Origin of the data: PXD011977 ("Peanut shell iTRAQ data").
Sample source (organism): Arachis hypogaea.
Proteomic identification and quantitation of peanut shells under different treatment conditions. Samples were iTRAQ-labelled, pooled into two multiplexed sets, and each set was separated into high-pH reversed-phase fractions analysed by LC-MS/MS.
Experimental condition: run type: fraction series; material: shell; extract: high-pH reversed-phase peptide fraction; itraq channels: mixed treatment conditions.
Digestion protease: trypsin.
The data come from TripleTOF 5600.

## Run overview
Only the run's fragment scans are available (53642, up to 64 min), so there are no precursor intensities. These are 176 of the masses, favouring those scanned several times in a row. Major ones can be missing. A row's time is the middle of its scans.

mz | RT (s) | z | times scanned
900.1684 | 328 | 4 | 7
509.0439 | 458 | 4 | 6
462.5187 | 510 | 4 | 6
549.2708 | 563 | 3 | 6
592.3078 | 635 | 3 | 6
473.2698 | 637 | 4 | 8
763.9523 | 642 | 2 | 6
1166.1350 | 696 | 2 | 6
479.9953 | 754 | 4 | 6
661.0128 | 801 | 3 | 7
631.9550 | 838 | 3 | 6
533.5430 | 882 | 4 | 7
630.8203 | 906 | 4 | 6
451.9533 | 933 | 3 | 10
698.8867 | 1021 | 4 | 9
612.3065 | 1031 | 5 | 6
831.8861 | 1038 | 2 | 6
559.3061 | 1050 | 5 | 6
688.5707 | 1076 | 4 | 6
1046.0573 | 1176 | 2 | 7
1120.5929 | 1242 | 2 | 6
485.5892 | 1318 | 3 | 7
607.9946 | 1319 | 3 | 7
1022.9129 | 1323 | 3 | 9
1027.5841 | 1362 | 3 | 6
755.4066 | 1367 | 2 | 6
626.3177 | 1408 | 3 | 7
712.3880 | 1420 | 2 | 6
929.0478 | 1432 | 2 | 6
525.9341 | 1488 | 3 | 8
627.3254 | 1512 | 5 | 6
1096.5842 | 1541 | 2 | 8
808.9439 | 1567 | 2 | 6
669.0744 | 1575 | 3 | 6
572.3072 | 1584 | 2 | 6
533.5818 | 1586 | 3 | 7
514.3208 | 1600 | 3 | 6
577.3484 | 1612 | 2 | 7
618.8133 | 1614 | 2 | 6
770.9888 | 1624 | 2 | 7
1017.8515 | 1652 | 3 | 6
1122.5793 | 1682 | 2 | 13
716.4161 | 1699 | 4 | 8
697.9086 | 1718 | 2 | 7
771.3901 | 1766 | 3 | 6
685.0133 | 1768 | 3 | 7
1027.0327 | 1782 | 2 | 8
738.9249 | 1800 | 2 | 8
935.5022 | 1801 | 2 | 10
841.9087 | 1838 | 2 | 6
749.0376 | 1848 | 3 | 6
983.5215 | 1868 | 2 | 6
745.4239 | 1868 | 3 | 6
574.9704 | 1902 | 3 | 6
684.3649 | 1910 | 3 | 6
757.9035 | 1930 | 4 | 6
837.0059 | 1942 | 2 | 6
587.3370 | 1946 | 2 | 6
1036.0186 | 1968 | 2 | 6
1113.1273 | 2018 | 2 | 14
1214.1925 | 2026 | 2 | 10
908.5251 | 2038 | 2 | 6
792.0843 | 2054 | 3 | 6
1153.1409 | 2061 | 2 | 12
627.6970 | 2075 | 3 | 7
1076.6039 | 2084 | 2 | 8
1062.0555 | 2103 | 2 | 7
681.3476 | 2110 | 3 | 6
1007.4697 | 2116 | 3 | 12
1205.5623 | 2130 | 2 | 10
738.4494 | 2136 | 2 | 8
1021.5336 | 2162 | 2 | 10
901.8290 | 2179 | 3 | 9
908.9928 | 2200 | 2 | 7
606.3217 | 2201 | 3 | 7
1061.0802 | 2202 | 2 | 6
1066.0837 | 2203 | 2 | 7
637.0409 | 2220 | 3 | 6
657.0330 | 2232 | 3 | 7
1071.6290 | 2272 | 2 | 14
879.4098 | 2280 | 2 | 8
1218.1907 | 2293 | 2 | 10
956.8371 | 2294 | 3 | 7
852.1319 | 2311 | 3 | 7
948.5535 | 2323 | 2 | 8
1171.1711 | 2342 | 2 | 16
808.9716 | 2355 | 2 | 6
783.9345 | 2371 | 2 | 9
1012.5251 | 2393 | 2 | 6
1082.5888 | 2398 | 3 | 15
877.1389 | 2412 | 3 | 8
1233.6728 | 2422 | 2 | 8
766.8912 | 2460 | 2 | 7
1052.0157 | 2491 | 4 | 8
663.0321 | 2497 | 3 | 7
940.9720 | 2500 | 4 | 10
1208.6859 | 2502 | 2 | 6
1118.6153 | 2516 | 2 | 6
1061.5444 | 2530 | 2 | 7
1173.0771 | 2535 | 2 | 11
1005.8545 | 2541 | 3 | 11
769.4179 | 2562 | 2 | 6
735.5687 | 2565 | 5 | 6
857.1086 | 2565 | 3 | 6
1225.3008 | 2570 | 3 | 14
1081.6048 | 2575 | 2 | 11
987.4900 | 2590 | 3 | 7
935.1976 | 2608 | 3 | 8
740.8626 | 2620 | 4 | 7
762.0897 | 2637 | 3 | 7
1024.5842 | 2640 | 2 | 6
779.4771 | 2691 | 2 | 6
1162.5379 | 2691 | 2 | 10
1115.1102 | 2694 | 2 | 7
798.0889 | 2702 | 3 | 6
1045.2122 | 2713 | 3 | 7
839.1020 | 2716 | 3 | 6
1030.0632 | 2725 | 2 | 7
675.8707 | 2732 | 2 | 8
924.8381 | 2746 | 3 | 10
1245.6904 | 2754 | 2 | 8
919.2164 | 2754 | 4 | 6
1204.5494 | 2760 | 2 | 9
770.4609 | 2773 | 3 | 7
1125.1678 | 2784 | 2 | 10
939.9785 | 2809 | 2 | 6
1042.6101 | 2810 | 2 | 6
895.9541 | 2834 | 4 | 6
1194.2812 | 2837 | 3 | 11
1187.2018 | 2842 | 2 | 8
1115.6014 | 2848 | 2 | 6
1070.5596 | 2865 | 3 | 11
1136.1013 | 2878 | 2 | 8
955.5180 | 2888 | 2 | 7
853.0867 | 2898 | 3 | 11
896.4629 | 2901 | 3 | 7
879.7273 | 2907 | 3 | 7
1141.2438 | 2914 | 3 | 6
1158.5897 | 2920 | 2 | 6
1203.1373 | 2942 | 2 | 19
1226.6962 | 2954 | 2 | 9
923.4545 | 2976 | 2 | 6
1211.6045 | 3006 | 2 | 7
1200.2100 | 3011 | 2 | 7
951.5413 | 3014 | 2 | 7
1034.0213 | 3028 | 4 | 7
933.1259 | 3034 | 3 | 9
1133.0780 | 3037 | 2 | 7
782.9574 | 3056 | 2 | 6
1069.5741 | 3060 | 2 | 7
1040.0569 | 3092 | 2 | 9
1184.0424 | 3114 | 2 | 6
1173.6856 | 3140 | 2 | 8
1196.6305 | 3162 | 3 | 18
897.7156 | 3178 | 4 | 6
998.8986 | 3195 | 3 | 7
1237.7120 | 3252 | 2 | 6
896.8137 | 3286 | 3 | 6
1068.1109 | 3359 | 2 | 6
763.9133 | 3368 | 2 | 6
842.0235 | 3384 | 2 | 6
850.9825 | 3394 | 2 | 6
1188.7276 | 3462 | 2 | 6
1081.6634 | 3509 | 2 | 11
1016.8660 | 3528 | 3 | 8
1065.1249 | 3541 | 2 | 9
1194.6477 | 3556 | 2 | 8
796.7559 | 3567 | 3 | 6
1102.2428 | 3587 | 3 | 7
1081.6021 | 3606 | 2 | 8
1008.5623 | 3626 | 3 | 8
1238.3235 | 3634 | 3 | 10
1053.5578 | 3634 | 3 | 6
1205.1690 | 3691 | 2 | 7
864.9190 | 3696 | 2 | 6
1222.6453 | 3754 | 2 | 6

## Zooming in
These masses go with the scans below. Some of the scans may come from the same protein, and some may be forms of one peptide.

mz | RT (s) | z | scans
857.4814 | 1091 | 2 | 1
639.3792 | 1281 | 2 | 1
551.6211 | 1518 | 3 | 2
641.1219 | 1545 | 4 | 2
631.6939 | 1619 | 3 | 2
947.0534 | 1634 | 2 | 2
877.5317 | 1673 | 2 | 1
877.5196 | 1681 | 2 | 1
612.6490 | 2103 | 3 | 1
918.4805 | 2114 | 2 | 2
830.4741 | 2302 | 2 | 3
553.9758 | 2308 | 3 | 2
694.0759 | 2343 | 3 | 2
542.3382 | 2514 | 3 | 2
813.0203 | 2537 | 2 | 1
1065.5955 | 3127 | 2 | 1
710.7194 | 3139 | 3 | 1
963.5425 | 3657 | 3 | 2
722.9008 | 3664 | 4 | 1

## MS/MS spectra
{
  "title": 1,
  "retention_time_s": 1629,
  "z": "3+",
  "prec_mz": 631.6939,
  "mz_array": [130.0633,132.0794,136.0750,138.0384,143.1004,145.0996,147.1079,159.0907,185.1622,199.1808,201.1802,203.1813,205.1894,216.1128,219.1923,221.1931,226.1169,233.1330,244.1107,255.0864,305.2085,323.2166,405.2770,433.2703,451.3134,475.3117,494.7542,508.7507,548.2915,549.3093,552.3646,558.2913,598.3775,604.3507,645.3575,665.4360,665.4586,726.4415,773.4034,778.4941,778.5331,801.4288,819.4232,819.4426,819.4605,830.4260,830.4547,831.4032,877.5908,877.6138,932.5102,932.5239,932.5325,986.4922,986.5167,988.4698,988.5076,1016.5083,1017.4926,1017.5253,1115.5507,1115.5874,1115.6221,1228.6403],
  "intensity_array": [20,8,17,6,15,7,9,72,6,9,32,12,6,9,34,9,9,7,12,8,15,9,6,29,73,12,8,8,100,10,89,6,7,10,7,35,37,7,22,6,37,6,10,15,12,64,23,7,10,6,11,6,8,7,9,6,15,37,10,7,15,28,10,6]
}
Peak annotations: 451.31 [y1], 552.36 [y2], 665.46 [y3], 778.53 [y4], 877.61 [y5], 433.27 [b1], 548.29 [b2], 645.36 [b3], 773.40 [b4], 830.43 [b5], 1016.51 [b6], 1115.59 [b7], 1228.64 [b8], 405.28 [a1], 988.51 [a6], 226.12 [int(PQ)], 159.09 [immonium W]
Sequence: [iTRAQ8plex]-QDPQGWVILTK[iTRAQ8plex] 0.99

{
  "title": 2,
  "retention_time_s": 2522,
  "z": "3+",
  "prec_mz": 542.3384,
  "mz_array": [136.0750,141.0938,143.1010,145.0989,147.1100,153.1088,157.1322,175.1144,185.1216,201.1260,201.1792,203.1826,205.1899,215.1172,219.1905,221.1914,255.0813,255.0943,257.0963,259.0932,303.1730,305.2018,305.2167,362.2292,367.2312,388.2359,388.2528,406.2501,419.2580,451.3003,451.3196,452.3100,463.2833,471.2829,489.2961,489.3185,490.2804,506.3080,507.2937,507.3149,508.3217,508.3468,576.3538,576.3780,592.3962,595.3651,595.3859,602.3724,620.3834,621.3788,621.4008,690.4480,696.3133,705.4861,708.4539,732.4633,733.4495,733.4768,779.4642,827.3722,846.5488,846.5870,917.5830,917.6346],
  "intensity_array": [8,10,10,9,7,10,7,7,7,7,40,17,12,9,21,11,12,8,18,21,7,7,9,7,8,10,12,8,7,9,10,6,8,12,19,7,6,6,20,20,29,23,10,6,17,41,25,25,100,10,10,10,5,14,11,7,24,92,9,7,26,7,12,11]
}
Peak annotations: 451.32 [y1], 508.35 [y2], 595.37 [y3], 708.45 [y4], 507.31 [b2], 620.38 [b3], 733.48 [b4], 846.55 [b5], 917.58 [b6], 690.45 [y4-H2O], 489.30 [b2-H2O], 602.37 [b3-H2O], 592.40 [a3]
Sequence: [iTRAQ8plex]-TTLLLALSGK[iTRAQ8plex] 0.99

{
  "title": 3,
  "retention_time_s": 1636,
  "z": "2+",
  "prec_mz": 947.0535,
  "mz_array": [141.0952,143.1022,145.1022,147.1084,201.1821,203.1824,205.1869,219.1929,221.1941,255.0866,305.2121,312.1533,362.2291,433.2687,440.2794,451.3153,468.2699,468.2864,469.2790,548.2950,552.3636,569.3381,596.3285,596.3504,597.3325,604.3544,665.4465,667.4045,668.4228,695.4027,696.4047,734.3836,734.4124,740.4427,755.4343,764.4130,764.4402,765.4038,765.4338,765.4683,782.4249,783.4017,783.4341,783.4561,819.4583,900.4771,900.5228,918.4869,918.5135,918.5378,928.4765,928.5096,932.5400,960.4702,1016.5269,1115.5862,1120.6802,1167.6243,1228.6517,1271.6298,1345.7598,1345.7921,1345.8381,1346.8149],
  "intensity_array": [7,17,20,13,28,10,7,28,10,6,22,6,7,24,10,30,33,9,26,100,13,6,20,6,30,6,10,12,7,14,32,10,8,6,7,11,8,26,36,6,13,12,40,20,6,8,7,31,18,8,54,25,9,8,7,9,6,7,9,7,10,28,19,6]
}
The same neutral mass as scan 1, at another charge and at about the same time. Recurring here: that scan's b1, b2, b8, y1, y2 and y3.
Peak annotations: 451.32 [y1], 552.36 [y2], 665.45 [y3], 1345.79 [y9], 433.27 [b1], 548.30 [b2], 1228.65 [b8], 305.21 [whole tag]
Sequence: [iTRAQ8plex]-QDPQGWVILTK[iTRAQ8plex] 0.99

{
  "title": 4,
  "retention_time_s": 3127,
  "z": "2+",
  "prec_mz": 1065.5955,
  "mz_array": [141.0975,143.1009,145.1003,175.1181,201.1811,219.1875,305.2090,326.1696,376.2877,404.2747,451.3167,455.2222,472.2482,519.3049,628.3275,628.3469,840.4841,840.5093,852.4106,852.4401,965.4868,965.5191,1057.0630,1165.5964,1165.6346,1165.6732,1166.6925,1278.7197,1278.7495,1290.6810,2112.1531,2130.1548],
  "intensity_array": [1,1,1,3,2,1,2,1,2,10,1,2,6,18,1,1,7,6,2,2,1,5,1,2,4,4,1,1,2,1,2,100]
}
Peak annotations: 175.12 [y1], 472.25 [y4], 628.35 [y6], 840.48 [y8], 1165.67 [y11], 1278.75 [y12], 404.27 [b1], 519.30 [b2], 852.44 [b5], 965.52 [b6], 1290.68 [b9], 455.22 [y4-NH3], 376.29 [a1], 1057.06 [precursor-NH3 2+], 2130.15 [precursor], 326.17 [int(PLD)], 305.21 [whole tag]
Sequence: [iTRAQ8plex]-VDGFEIPLDLVGVPAER 0.99

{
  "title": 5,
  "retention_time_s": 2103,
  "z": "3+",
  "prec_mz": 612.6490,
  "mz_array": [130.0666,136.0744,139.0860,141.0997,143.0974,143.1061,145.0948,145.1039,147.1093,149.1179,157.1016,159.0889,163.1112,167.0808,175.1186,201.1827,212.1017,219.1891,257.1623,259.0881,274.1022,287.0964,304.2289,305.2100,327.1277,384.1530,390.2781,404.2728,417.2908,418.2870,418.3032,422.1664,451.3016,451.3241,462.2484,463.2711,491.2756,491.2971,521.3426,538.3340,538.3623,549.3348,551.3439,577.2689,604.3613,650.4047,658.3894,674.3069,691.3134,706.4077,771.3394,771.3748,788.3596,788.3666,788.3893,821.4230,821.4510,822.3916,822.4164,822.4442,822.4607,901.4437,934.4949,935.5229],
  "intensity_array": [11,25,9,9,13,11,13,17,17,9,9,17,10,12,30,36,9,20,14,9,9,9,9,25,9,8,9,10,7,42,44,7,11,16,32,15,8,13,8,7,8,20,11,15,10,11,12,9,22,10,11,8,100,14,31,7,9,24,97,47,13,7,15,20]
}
Peak annotations: 175.12 [y1], 462.25 [y4], 577.27 [y5], 691.31 [y6], 788.37 [y7], 901.44 [y8], 418.30 [b1], 549.33 [b2], 822.44 [b5], 935.52 [b6], 257.16 [y2-NH3], 771.34 [y7-NH3], 521.34 [a2], 274.10 [int(TGD)], 287.10 [int(NDG)], 327.13 [int(PND)], 384.15 [int(PNDG)], 305.21 [whole tag]
Sequence: [iTRAQ8plex]-LMTGDLIPNDGMVR 0.99

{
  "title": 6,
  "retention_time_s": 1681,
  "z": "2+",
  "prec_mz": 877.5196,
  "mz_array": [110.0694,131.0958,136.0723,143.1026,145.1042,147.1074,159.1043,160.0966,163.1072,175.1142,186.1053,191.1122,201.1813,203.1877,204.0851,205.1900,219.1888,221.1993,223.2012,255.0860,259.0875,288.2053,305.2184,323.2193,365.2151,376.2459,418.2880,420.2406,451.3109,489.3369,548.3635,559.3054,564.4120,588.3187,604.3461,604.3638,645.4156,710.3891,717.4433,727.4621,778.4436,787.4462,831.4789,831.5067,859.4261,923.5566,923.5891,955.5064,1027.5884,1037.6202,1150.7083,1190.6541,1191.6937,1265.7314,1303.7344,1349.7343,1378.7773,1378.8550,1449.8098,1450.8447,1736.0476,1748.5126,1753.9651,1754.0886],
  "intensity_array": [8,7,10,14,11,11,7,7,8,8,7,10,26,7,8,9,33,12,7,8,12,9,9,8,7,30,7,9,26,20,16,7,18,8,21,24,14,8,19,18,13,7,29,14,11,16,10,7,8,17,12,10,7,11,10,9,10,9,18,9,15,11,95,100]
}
Peak annotations: 451.31 [y1], 564.41 [y2], 727.46 [y3], 923.59 [y5], 1037.62 [y6], 1150.71 [y7], 1265.73 [y8], 376.25 [b1], 489.34 [b2], 604.36 [b3], 717.44 [b4], 831.48 [b5], 1027.59 [b7], 1190.65 [b8], 1303.73 [b9], 136.07 [immonium Y]
Sequence: [iTRAQ8plex]-ALDLNPVYIK[iTRAQ8plex] 0.99

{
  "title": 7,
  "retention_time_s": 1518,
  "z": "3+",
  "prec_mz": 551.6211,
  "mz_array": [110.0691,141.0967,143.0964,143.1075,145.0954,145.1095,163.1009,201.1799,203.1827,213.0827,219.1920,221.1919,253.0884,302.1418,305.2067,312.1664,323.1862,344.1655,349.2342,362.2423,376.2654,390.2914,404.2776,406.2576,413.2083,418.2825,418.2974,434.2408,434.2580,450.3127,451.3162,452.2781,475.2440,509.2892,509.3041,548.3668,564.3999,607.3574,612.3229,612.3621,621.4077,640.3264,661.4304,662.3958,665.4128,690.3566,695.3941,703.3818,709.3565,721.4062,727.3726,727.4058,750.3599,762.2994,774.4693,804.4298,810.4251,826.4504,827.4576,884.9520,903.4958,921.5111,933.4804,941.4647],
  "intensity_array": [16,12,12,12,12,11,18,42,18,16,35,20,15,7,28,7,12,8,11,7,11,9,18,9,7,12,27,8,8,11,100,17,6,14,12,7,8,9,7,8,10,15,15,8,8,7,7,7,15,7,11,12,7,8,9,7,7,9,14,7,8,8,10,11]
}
Peak annotations: 451.32 [y1], 827.46 [y4], 452.28 [b1], 509.30 [b2], 727.37 [b4], 826.45 [b5], 941.46 [b6], 695.39 [y3-NH3], 810.43 [y4-NH3], 709.36 [b4-H2O]
Sequence: [iTRAQ8plex]-FGMSVDNFK[iTRAQ8plex] 0.99

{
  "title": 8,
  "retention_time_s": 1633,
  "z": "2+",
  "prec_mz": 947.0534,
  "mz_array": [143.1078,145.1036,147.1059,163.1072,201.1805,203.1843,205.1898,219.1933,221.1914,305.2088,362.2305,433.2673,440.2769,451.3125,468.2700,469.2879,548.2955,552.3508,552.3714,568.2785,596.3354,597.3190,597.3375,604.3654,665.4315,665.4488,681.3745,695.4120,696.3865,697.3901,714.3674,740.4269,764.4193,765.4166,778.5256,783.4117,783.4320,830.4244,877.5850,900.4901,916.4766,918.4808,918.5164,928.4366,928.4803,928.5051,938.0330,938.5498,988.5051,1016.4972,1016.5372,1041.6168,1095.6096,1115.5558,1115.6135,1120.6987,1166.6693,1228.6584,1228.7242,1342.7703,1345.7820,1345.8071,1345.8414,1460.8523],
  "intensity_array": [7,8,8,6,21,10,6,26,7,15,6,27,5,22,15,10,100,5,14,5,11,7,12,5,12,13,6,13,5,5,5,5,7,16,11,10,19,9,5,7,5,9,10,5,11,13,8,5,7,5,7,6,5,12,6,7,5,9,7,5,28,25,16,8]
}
Same precursor as scan 3 and at about the same time. The peaks in common include scan 3's b1, b2, b8, y1, y2, y3 and y9.
Peak annotations: 451.31 [y1], 552.37 [y2], 665.45 [y3], 778.53 [y4], 877.59 [y5], 1120.70 [y7], 1345.81 [y9], 1460.85 [y10], 433.27 [b1], 548.30 [b2], 830.42 [b5], 1016.50 [b6], 1115.56 [b7], 1228.66 [b8], 552.35 [y7-NH3 2+], 988.51 [a6], 938.03 [precursor-H2O 2+], 938.55 [precursor-NH3 2+], 305.21 [whole tag]
Sequence: [iTRAQ8plex]-QDPQGWVILTK[iTRAQ8plex] 0.99

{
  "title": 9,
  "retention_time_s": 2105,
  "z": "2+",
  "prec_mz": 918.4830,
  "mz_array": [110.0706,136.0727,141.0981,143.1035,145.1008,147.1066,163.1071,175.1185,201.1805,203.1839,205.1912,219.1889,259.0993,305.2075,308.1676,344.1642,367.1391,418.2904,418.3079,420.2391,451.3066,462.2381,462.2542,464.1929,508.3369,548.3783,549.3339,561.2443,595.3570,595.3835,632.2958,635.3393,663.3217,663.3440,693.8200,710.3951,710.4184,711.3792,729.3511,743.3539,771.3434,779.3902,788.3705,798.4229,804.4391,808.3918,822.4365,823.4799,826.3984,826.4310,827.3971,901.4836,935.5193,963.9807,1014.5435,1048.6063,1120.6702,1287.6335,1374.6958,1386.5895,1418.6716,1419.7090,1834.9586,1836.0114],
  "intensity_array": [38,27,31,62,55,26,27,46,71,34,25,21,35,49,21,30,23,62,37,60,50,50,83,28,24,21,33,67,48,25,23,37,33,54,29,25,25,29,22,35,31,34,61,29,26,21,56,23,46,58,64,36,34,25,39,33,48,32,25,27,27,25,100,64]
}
Same neutral mass as scan 5, at another charge and at about the same time. Recurring here: scan 5's b2, b5, b6, y1, y4 and y7.
Peak annotations: 175.12 [y1], 462.25 [y4], 788.37 [y7], 1014.54 [y9], 1287.63 [y12], 1418.67 [y13], 418.29 [b1], 549.33 [b2], 822.44 [b5], 935.52 [b6], 1048.61 [b7], 771.34 [y7-NH3]
Sequence: [iTRAQ8plex]-LMTGDLIPNDGMVR 0.99

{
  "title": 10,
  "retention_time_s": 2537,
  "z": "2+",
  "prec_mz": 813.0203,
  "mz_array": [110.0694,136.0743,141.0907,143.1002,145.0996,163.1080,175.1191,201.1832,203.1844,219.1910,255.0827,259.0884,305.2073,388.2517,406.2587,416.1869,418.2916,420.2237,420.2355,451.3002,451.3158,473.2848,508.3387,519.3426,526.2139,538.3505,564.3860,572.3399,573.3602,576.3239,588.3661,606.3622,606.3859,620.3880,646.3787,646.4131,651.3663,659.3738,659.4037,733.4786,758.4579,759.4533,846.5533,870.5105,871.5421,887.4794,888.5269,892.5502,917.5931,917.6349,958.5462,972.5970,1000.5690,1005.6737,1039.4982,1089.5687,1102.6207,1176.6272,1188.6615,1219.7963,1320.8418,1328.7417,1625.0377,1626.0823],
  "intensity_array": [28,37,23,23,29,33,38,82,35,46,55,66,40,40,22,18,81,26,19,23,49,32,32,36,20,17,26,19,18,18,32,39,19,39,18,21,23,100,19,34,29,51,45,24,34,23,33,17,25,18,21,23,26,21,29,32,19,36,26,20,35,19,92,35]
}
The same neutral mass as scan 2, in a different charge state and at about the same time. Shared peaks include that scan's b3, b4, b5, b6, y1 and y2.
Peak annotations: 451.32 [y1], 508.34 [y2], 1005.67 [y7], 1219.80 [y9], 406.26 [b1], 620.39 [b3], 733.48 [b4], 846.55 [b5], 917.59 [b6], 1625.04 [precursor]
Sequence: [iTRAQ8plex]-TTLLLALSGK[iTRAQ8plex] 0.85 / something unlisted 0.15

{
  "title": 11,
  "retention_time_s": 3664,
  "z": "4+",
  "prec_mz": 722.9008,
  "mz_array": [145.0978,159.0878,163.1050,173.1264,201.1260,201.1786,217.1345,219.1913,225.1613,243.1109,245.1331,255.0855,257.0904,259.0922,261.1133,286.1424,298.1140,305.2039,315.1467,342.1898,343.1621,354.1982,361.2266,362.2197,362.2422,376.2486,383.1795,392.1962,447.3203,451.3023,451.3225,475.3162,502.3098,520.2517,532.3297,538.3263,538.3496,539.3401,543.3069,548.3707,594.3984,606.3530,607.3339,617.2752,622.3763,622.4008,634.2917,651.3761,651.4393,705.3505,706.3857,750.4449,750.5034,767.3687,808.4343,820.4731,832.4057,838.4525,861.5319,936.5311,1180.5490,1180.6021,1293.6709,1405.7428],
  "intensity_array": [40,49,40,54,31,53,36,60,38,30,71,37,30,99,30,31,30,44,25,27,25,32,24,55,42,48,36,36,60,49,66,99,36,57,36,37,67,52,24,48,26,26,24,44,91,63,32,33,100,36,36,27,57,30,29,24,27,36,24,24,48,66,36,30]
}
Peak annotations: 451.32 [y1], 538.35 [y2], 651.44 [y3], 750.50 [y4], 475.32 [b2], 622.38 [b3], 936.53 [b5], 1180.60 [b7], 1293.67 [b8], 447.32 [a2], 594.40 [a3], 392.20 [int(PFF)]
Sequence: [iTRAQ8plex]-GIFWQEDIIPFFQNVVLSK[iTRAQ8plex] 0.99

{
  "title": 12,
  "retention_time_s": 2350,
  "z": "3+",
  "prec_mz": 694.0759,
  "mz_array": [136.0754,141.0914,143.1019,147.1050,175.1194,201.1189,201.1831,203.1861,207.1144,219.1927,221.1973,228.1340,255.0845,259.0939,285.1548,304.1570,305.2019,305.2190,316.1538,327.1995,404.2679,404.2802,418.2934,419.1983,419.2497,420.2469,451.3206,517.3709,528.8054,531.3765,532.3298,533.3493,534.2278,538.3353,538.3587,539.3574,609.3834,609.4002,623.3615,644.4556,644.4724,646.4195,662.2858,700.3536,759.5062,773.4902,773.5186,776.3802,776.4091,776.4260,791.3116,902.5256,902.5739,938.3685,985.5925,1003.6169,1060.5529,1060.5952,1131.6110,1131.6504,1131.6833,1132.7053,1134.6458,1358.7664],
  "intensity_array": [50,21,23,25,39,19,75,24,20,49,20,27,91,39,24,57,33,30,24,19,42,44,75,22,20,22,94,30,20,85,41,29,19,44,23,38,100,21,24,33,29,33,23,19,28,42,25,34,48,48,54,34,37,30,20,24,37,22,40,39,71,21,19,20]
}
Peak annotations: 451.32 [y1], 538.36 [y2], 609.38 [y3], 305.20 [y3 2+], 418.29 [b1], 531.38 [b2], 644.47 [b3], 773.52 [b4], 1003.62 [b6], 1131.65 [b8], 1358.77 [b10], 985.59 [b6-H2O], 285.15 [int(GLN)]
Sequence: [iTRAQ8plex]-LLLEETAGLNIASK[iTRAQ8plex] 0.99

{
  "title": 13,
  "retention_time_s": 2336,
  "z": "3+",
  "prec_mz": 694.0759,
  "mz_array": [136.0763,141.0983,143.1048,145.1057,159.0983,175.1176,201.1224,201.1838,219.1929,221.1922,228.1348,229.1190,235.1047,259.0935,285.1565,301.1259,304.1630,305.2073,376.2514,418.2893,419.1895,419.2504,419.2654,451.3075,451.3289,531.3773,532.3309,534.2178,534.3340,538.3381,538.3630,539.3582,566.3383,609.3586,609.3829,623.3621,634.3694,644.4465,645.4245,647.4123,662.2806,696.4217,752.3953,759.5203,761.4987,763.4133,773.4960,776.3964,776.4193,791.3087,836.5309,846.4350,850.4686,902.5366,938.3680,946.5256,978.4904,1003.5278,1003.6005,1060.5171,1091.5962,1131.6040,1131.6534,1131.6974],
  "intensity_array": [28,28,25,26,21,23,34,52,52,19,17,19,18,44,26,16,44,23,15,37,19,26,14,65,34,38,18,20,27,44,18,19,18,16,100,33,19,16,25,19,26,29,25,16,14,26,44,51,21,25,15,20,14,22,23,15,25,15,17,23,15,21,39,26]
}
The same precursor as scan 12 and at about the same time. Shared peaks include scan 12's b1, b2, b6, b8 and y3.
Peak annotations: 451.31 [y1], 538.34 [y2], 609.38 [y3], 836.53 [y5], 418.29 [b1], 531.38 [b2], 773.50 [b4], 902.54 [b5], 1003.60 [b6], 1131.65 [b8]
Sequence: [iTRAQ8plex]-LLLEETAGLNIASK[iTRAQ8plex] 0.99

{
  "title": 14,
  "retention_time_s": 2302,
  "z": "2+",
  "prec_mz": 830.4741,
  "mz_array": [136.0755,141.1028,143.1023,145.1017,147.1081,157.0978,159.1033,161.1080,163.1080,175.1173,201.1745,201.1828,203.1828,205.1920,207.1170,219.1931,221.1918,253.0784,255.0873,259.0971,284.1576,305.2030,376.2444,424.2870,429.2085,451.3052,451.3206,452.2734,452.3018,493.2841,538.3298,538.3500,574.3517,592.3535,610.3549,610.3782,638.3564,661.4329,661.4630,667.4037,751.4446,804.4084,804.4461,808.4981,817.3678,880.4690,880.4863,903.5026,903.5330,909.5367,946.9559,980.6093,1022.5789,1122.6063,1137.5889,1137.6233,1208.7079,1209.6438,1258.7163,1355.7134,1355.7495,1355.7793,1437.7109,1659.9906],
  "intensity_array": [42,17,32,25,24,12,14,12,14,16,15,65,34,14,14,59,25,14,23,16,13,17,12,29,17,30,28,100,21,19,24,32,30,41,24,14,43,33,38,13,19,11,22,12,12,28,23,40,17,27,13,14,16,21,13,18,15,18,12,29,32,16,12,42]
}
Peak annotations: 451.32 [y1], 538.35 [y2], 667.40 [y3], 909.54 [y5], 452.27 [b1], 638.36 [b2], 751.44 [b3], 880.49 [b4], 1122.61 [b6], 1209.64 [b7], 424.29 [a1], 610.35 [a2]
Sequence: [iTRAQ8plex]-FWIEIESK[iTRAQ8plex] 0.99

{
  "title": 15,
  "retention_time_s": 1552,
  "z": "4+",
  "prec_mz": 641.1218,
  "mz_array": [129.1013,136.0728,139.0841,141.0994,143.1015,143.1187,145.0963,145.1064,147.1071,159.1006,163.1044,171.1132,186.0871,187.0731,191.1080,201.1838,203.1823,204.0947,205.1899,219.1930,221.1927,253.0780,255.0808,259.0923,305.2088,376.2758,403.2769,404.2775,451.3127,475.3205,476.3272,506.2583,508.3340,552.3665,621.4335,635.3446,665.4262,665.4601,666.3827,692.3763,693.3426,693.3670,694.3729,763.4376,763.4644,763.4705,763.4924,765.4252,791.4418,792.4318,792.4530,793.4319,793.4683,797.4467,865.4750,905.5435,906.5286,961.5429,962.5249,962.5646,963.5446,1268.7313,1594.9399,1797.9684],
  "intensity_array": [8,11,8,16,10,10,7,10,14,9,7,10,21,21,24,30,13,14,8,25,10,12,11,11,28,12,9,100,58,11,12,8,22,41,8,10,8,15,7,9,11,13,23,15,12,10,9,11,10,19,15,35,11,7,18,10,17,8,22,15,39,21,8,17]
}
Peak annotations: 451.31 [y1], 552.37 [y2], 404.28 [b1], 1268.73 [b6], 797.45 [b9 2+], 1797.97 [b11], 376.28 [a1], 136.07 [immonium Y], 305.21 [whole tag]
Sequence: [iTRAQ8plex]-VPGYDK[iTRAQ8plex]PVEFGVLTK[iTRAQ8plex] 0.99

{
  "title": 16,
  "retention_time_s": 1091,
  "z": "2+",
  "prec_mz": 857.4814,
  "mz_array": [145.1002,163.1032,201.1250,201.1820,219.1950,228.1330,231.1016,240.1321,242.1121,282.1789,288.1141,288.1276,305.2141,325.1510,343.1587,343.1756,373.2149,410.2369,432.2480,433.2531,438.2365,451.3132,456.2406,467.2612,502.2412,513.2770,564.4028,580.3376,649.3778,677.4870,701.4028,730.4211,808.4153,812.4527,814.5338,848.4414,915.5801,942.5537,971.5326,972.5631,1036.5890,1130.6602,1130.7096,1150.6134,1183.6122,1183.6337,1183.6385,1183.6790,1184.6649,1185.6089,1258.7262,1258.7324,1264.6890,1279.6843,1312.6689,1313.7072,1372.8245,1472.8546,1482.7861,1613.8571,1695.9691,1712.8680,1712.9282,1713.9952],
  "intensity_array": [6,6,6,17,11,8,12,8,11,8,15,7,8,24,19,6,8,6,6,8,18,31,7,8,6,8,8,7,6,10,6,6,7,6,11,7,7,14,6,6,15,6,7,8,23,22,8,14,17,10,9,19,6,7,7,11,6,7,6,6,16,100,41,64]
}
Peak annotations: 451.31 [y1], 564.40 [y2], 677.49 [y3], 814.53 [y4], 915.58 [y5], 1130.66 [y8], 1258.73 [y10], 1472.85 [y12], 242.11 [b2], 343.16 [b3], 456.24 [b4], 513.28 [b5], 1183.68 [y9-H2O], 1184.66 [y9-NH3], 325.15 [b3-H2O], 438.24 [b4-H2O]
Sequence: [Acetyl]-AQTIGASGATHLIK[iTRAQ8plex] 0.99

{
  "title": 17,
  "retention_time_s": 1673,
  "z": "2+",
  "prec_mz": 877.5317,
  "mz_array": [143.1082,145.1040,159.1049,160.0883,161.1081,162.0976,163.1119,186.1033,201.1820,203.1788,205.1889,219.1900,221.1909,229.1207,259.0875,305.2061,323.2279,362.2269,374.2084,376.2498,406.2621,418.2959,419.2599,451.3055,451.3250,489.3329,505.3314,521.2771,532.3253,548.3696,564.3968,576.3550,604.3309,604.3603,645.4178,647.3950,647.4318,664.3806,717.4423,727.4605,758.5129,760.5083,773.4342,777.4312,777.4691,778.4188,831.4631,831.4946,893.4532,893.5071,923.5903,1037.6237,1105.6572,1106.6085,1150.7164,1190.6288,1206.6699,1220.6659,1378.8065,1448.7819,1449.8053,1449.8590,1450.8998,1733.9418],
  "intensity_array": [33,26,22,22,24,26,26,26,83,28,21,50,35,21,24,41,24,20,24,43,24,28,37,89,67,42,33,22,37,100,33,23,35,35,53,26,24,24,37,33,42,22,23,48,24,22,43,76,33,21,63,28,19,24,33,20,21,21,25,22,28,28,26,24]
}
Same precursor as scan 6 and at about the same time. Recurring here: scan 6's b2, b3, b4, b5, y3, y5, y6 and y7.
Peak annotations: 451.33 [y1], 564.40 [y2], 727.46 [y3], 923.59 [y5], 1037.62 [y6], 1150.72 [y7], 1378.81 [y9], 376.25 [b1], 489.33 [b2], 604.36 [b3], 717.44 [b4], 831.49 [b5], 576.36 [a3]
Sequence: [iTRAQ8plex]-ALDLNPVYIK[iTRAQ8plex] 0.99

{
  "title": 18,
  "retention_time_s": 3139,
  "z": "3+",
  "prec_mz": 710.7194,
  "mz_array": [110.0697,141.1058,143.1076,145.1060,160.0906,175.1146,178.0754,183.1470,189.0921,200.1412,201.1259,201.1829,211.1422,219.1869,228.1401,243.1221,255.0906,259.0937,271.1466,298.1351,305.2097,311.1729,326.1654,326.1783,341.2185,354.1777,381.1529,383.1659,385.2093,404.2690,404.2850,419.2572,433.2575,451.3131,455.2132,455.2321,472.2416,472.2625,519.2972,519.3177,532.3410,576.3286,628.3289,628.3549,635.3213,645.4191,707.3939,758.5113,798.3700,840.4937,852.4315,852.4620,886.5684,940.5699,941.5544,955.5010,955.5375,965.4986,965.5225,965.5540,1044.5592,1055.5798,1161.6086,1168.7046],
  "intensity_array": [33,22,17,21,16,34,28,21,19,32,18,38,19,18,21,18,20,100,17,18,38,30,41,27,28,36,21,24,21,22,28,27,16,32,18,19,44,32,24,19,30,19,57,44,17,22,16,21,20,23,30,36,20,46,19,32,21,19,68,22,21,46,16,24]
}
Same neutral mass as scan 4, in a different charge state and at about the same time. Shared peaks include scan 4's b1, b2, b5, b6 and y8.
Peak annotations: 628.33 [y6], 840.49 [y8], 955.54 [y9], 404.29 [b1], 519.32 [b2], 576.33 [b3], 852.43 [b5], 965.52 [b6], 455.23 [y4-NH3], 1044.56 [b7-H2O], 305.21 [whole tag]
Sequence: [iTRAQ8plex]-VDGFEIPLDLVGVPAER 0.99

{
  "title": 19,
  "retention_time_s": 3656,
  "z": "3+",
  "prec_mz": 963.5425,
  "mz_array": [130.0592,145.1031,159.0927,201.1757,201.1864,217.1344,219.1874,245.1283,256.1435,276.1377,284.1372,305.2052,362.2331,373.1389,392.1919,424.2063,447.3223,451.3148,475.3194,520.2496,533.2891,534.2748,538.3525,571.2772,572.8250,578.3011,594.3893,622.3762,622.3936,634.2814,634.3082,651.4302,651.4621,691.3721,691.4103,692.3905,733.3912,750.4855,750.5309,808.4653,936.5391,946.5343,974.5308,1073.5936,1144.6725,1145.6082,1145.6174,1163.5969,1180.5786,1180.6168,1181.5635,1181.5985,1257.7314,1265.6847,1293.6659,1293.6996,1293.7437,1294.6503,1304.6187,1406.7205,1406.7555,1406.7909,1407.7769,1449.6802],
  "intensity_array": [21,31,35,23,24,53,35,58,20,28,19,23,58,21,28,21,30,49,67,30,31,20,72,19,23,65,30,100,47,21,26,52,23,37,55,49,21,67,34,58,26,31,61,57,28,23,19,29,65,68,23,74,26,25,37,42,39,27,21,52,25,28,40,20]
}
Same neutral mass as scan 11, in a different charge state and at about the same time. Shared peaks include scan 11's b2, b5, b7, b8, y1, y2 and y3.
Peak annotations: 451.31 [y1], 538.35 [y2], 651.43 [y3], 362.23 [b1], 475.32 [b2], 622.39 [b3], 808.47 [b4], 936.54 [b5], 1180.58 [b7], 1293.67 [b8], 1406.76 [b9], 447.32 [a2], 594.39 [a3], 1265.68 [a8], 159.09 [immonium W]
Sequence: [iTRAQ8plex]-GIFWQEDIIPFFQNVVLSK[iTRAQ8plex] 0.99

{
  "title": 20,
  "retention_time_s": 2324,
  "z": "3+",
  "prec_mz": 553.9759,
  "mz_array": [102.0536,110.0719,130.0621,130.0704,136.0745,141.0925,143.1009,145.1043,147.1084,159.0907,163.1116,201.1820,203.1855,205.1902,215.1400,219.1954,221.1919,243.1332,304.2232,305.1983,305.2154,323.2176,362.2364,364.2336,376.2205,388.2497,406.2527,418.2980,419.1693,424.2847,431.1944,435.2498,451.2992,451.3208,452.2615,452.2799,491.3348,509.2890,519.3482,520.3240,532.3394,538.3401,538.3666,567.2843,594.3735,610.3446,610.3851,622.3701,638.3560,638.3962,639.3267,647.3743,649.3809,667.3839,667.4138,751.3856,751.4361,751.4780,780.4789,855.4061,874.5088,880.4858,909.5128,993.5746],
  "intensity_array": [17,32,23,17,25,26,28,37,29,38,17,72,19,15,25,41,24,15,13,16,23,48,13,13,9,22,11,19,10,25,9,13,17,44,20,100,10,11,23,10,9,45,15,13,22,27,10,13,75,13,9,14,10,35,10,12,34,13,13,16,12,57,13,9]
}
The same neutral mass as scan 14, in a different charge state and at about the same time. Shared peaks include that scan's b1, b2, b3, b4, y1 and y2.
Peak annotations: 451.32 [y1], 538.34 [y2], 667.38 [y3], 780.48 [y4], 909.51 [y5], 452.28 [b1], 638.36 [b2], 751.44 [b3], 880.49 [b4], 993.57 [b5], 649.38 [y3-H2O], 424.28 [a1], 102.05 [immonium E], 159.09 [immonium W]
Sequence: [iTRAQ8plex]-FWIEIESK[iTRAQ8plex] 0.99

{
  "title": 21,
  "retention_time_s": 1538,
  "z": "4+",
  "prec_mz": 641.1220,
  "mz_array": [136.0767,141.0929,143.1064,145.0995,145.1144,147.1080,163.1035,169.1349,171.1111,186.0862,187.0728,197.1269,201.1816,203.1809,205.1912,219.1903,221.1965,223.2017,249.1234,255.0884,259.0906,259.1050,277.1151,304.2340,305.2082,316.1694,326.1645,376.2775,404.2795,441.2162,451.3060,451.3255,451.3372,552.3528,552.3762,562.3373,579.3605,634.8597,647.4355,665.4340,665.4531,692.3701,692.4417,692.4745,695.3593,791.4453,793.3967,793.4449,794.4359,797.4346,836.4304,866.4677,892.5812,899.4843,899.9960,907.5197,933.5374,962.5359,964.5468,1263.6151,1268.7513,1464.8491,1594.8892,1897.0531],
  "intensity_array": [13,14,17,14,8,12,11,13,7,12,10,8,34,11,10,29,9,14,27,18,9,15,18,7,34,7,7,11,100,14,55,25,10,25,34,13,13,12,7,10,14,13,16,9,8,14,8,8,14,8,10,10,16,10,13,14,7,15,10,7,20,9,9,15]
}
Same precursor as scan 15 and at about the same time. Shared peaks include scan 15's b1, b6 and y2.
Peak annotations: 451.33 [y1], 552.38 [y2], 665.45 [y3], 404.28 [b1], 836.43 [b5], 1268.75 [b6], 1464.85 [b8], 1897.05 [b12], 647.44 [y3-H2O], 136.08 [immonium Y]
Sequence: [iTRAQ8plex]-VPGYDK[iTRAQ8plex]PVEFGVLTK[iTRAQ8plex] 0.99

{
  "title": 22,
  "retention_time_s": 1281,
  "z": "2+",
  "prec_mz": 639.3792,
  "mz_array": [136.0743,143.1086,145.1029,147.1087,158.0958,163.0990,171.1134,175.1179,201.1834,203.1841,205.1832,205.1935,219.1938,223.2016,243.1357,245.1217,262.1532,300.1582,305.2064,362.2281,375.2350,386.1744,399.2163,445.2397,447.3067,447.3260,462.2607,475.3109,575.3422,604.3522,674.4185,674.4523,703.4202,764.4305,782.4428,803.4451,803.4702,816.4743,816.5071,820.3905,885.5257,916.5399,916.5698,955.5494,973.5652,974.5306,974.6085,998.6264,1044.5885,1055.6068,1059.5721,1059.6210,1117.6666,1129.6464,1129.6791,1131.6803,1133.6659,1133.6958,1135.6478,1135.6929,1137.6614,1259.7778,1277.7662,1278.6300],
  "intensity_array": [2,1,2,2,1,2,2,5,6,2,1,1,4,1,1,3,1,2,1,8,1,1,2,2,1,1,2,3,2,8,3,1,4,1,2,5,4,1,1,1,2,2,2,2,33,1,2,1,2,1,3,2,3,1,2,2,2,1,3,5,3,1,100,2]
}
Peak annotations: 175.12 [y1], 262.15 [y2], 375.24 [y3], 462.26 [y4], 575.34 [y5], 674.42 [y6], 803.47 [y7], 916.54 [y8], 362.23 [b1], 475.31 [b2], 604.35 [b3], 703.42 [b4], 816.51 [b5], 245.12 [y2-NH3], 445.24 [y4-NH3], 885.53 [b6-H2O], 998.63 [b7-H2O], 447.33 [a2], 1277.77 [precursor]
Sequence: [iTRAQ8plex]-GIEVISLSR 0.99

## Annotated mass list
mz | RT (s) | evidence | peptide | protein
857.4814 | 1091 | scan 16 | [Acetyl]-AQTIGASGATHLIK[iTRAQ8plex] | Protein SIEVE ELEMENT OCCLUSION B (A0A444XQB3)
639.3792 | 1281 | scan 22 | [iTRAQ8plex]-GIEVISLSR | NAD-dependent epimerase/dehydratase domain-containing protein (A0A444WVP5)
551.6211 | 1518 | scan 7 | [iTRAQ8plex]-FGMSVDNFK[iTRAQ8plex] | Uncharacterized protein (A0A445D8C7)
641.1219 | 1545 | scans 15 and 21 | [iTRAQ8plex]-VPGYDK[iTRAQ8plex]PVEFGVLTK[iTRAQ8plex] | Valine--tRNA ligase, mitochondrial (A0A445B1V1)
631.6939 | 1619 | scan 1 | [iTRAQ8plex]-QDPQGWVILTK[iTRAQ8plex] | Protein SIEVE ELEMENT OCCLUSION B (A0A444XQB3)
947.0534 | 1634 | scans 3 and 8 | [iTRAQ8plex]-QDPQGWVILTK[iTRAQ8plex] | Protein SIEVE ELEMENT OCCLUSION B (A0A444XQB3)
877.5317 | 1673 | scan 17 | [iTRAQ8plex]-ALDLNPVYIK[iTRAQ8plex] | Uncharacterized protein (A0A445D8C7)
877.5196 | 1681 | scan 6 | [iTRAQ8plex]-ALDLNPVYIK[iTRAQ8plex] | Uncharacterized protein (A0A445D8C7)
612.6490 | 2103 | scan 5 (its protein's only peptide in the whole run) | [iTRAQ8plex]-LMTGDLIPNDGMVR | ABC transporter domain-containing protein (A0A445AAB0) (rests on one peptide)
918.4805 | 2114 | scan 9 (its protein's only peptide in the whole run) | [iTRAQ8plex]-LMTGDLIPNDGMVR | ABC transporter domain-containing protein (A0A445AAB0) (rests on one peptide)
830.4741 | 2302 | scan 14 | [iTRAQ8plex]-FWIEIESK[iTRAQ8plex] | Protein SIEVE ELEMENT OCCLUSION B (A0A444XQB3)
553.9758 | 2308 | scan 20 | [iTRAQ8plex]-FWIEIESK[iTRAQ8plex] | Protein SIEVE ELEMENT OCCLUSION B (A0A444XQB3)
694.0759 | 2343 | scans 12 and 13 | [iTRAQ8plex]-LLLEETAGLNIASK[iTRAQ8plex] | a variant or close relative of Valine--tRNA ligase, mitochondrial (A0A445B1V1)
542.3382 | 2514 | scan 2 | [iTRAQ8plex]-TTLLLALSGK[iTRAQ8plex] | ABC transporter domain-containing protein (A0A445BQG0)
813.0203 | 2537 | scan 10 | [iTRAQ8plex]-TTLLLALSGK[iTRAQ8plex] | ABC transporter domain-containing protein (A0A445BQG0)
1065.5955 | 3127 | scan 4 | [iTRAQ8plex]-VDGFEIPLDLVGVPAER | NAD-dependent epimerase/dehydratase domain-containing protein (A0A444WVP5)
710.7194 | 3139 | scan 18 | [iTRAQ8plex]-VDGFEIPLDLVGVPAER | NAD-dependent epimerase/dehydratase domain-containing protein (A0A444WVP5)
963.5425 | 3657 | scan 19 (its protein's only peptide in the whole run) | [iTRAQ8plex]-GIFWQEDIIPFFQNVVLSK[iTRAQ8plex] | UDP-arabinopyranose mutase (A0A445DB36) (rests on one peptide)
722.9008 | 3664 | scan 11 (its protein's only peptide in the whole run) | [iTRAQ8plex]-GIFWQEDIIPFFQNVVLSK[iTRAQ8plex] | UDP-arabinopyranose mutase (A0A445DB36) (rests on one peptide)

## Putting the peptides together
- Scans 1, 3, 8, 14, 16 and 20: 3 peptides of Protein SIEVE ELEMENT OCCLUSION B (Ahy_B09g097957, A0A444XQB3). These scans cover residues 2-15, 517-524 and 549-559 of its 656 residues.
- Scans 4, 18 and 22: 2 peptides of NAD-dependent epimerase/dehydratase domain-containing protein (Ahy_Scaffold1g107400, A0A444WVP5). These scans cover residues 92-100 and 217-233 of its 345 residues.
- Scans 6, 7 and 17: 2 peptides of Uncharacterized protein (Ahy_A05g025226, A0A445D8C7). These scans cover residues 169-178 and 269-277 of its 293 residues.
- Scans 12, 13, 15 and 21: 2 peptides of Valine--tRNA ligase, mitochondrial (Ahy_A10g047195, A0A445B1V1) or of its close relatives.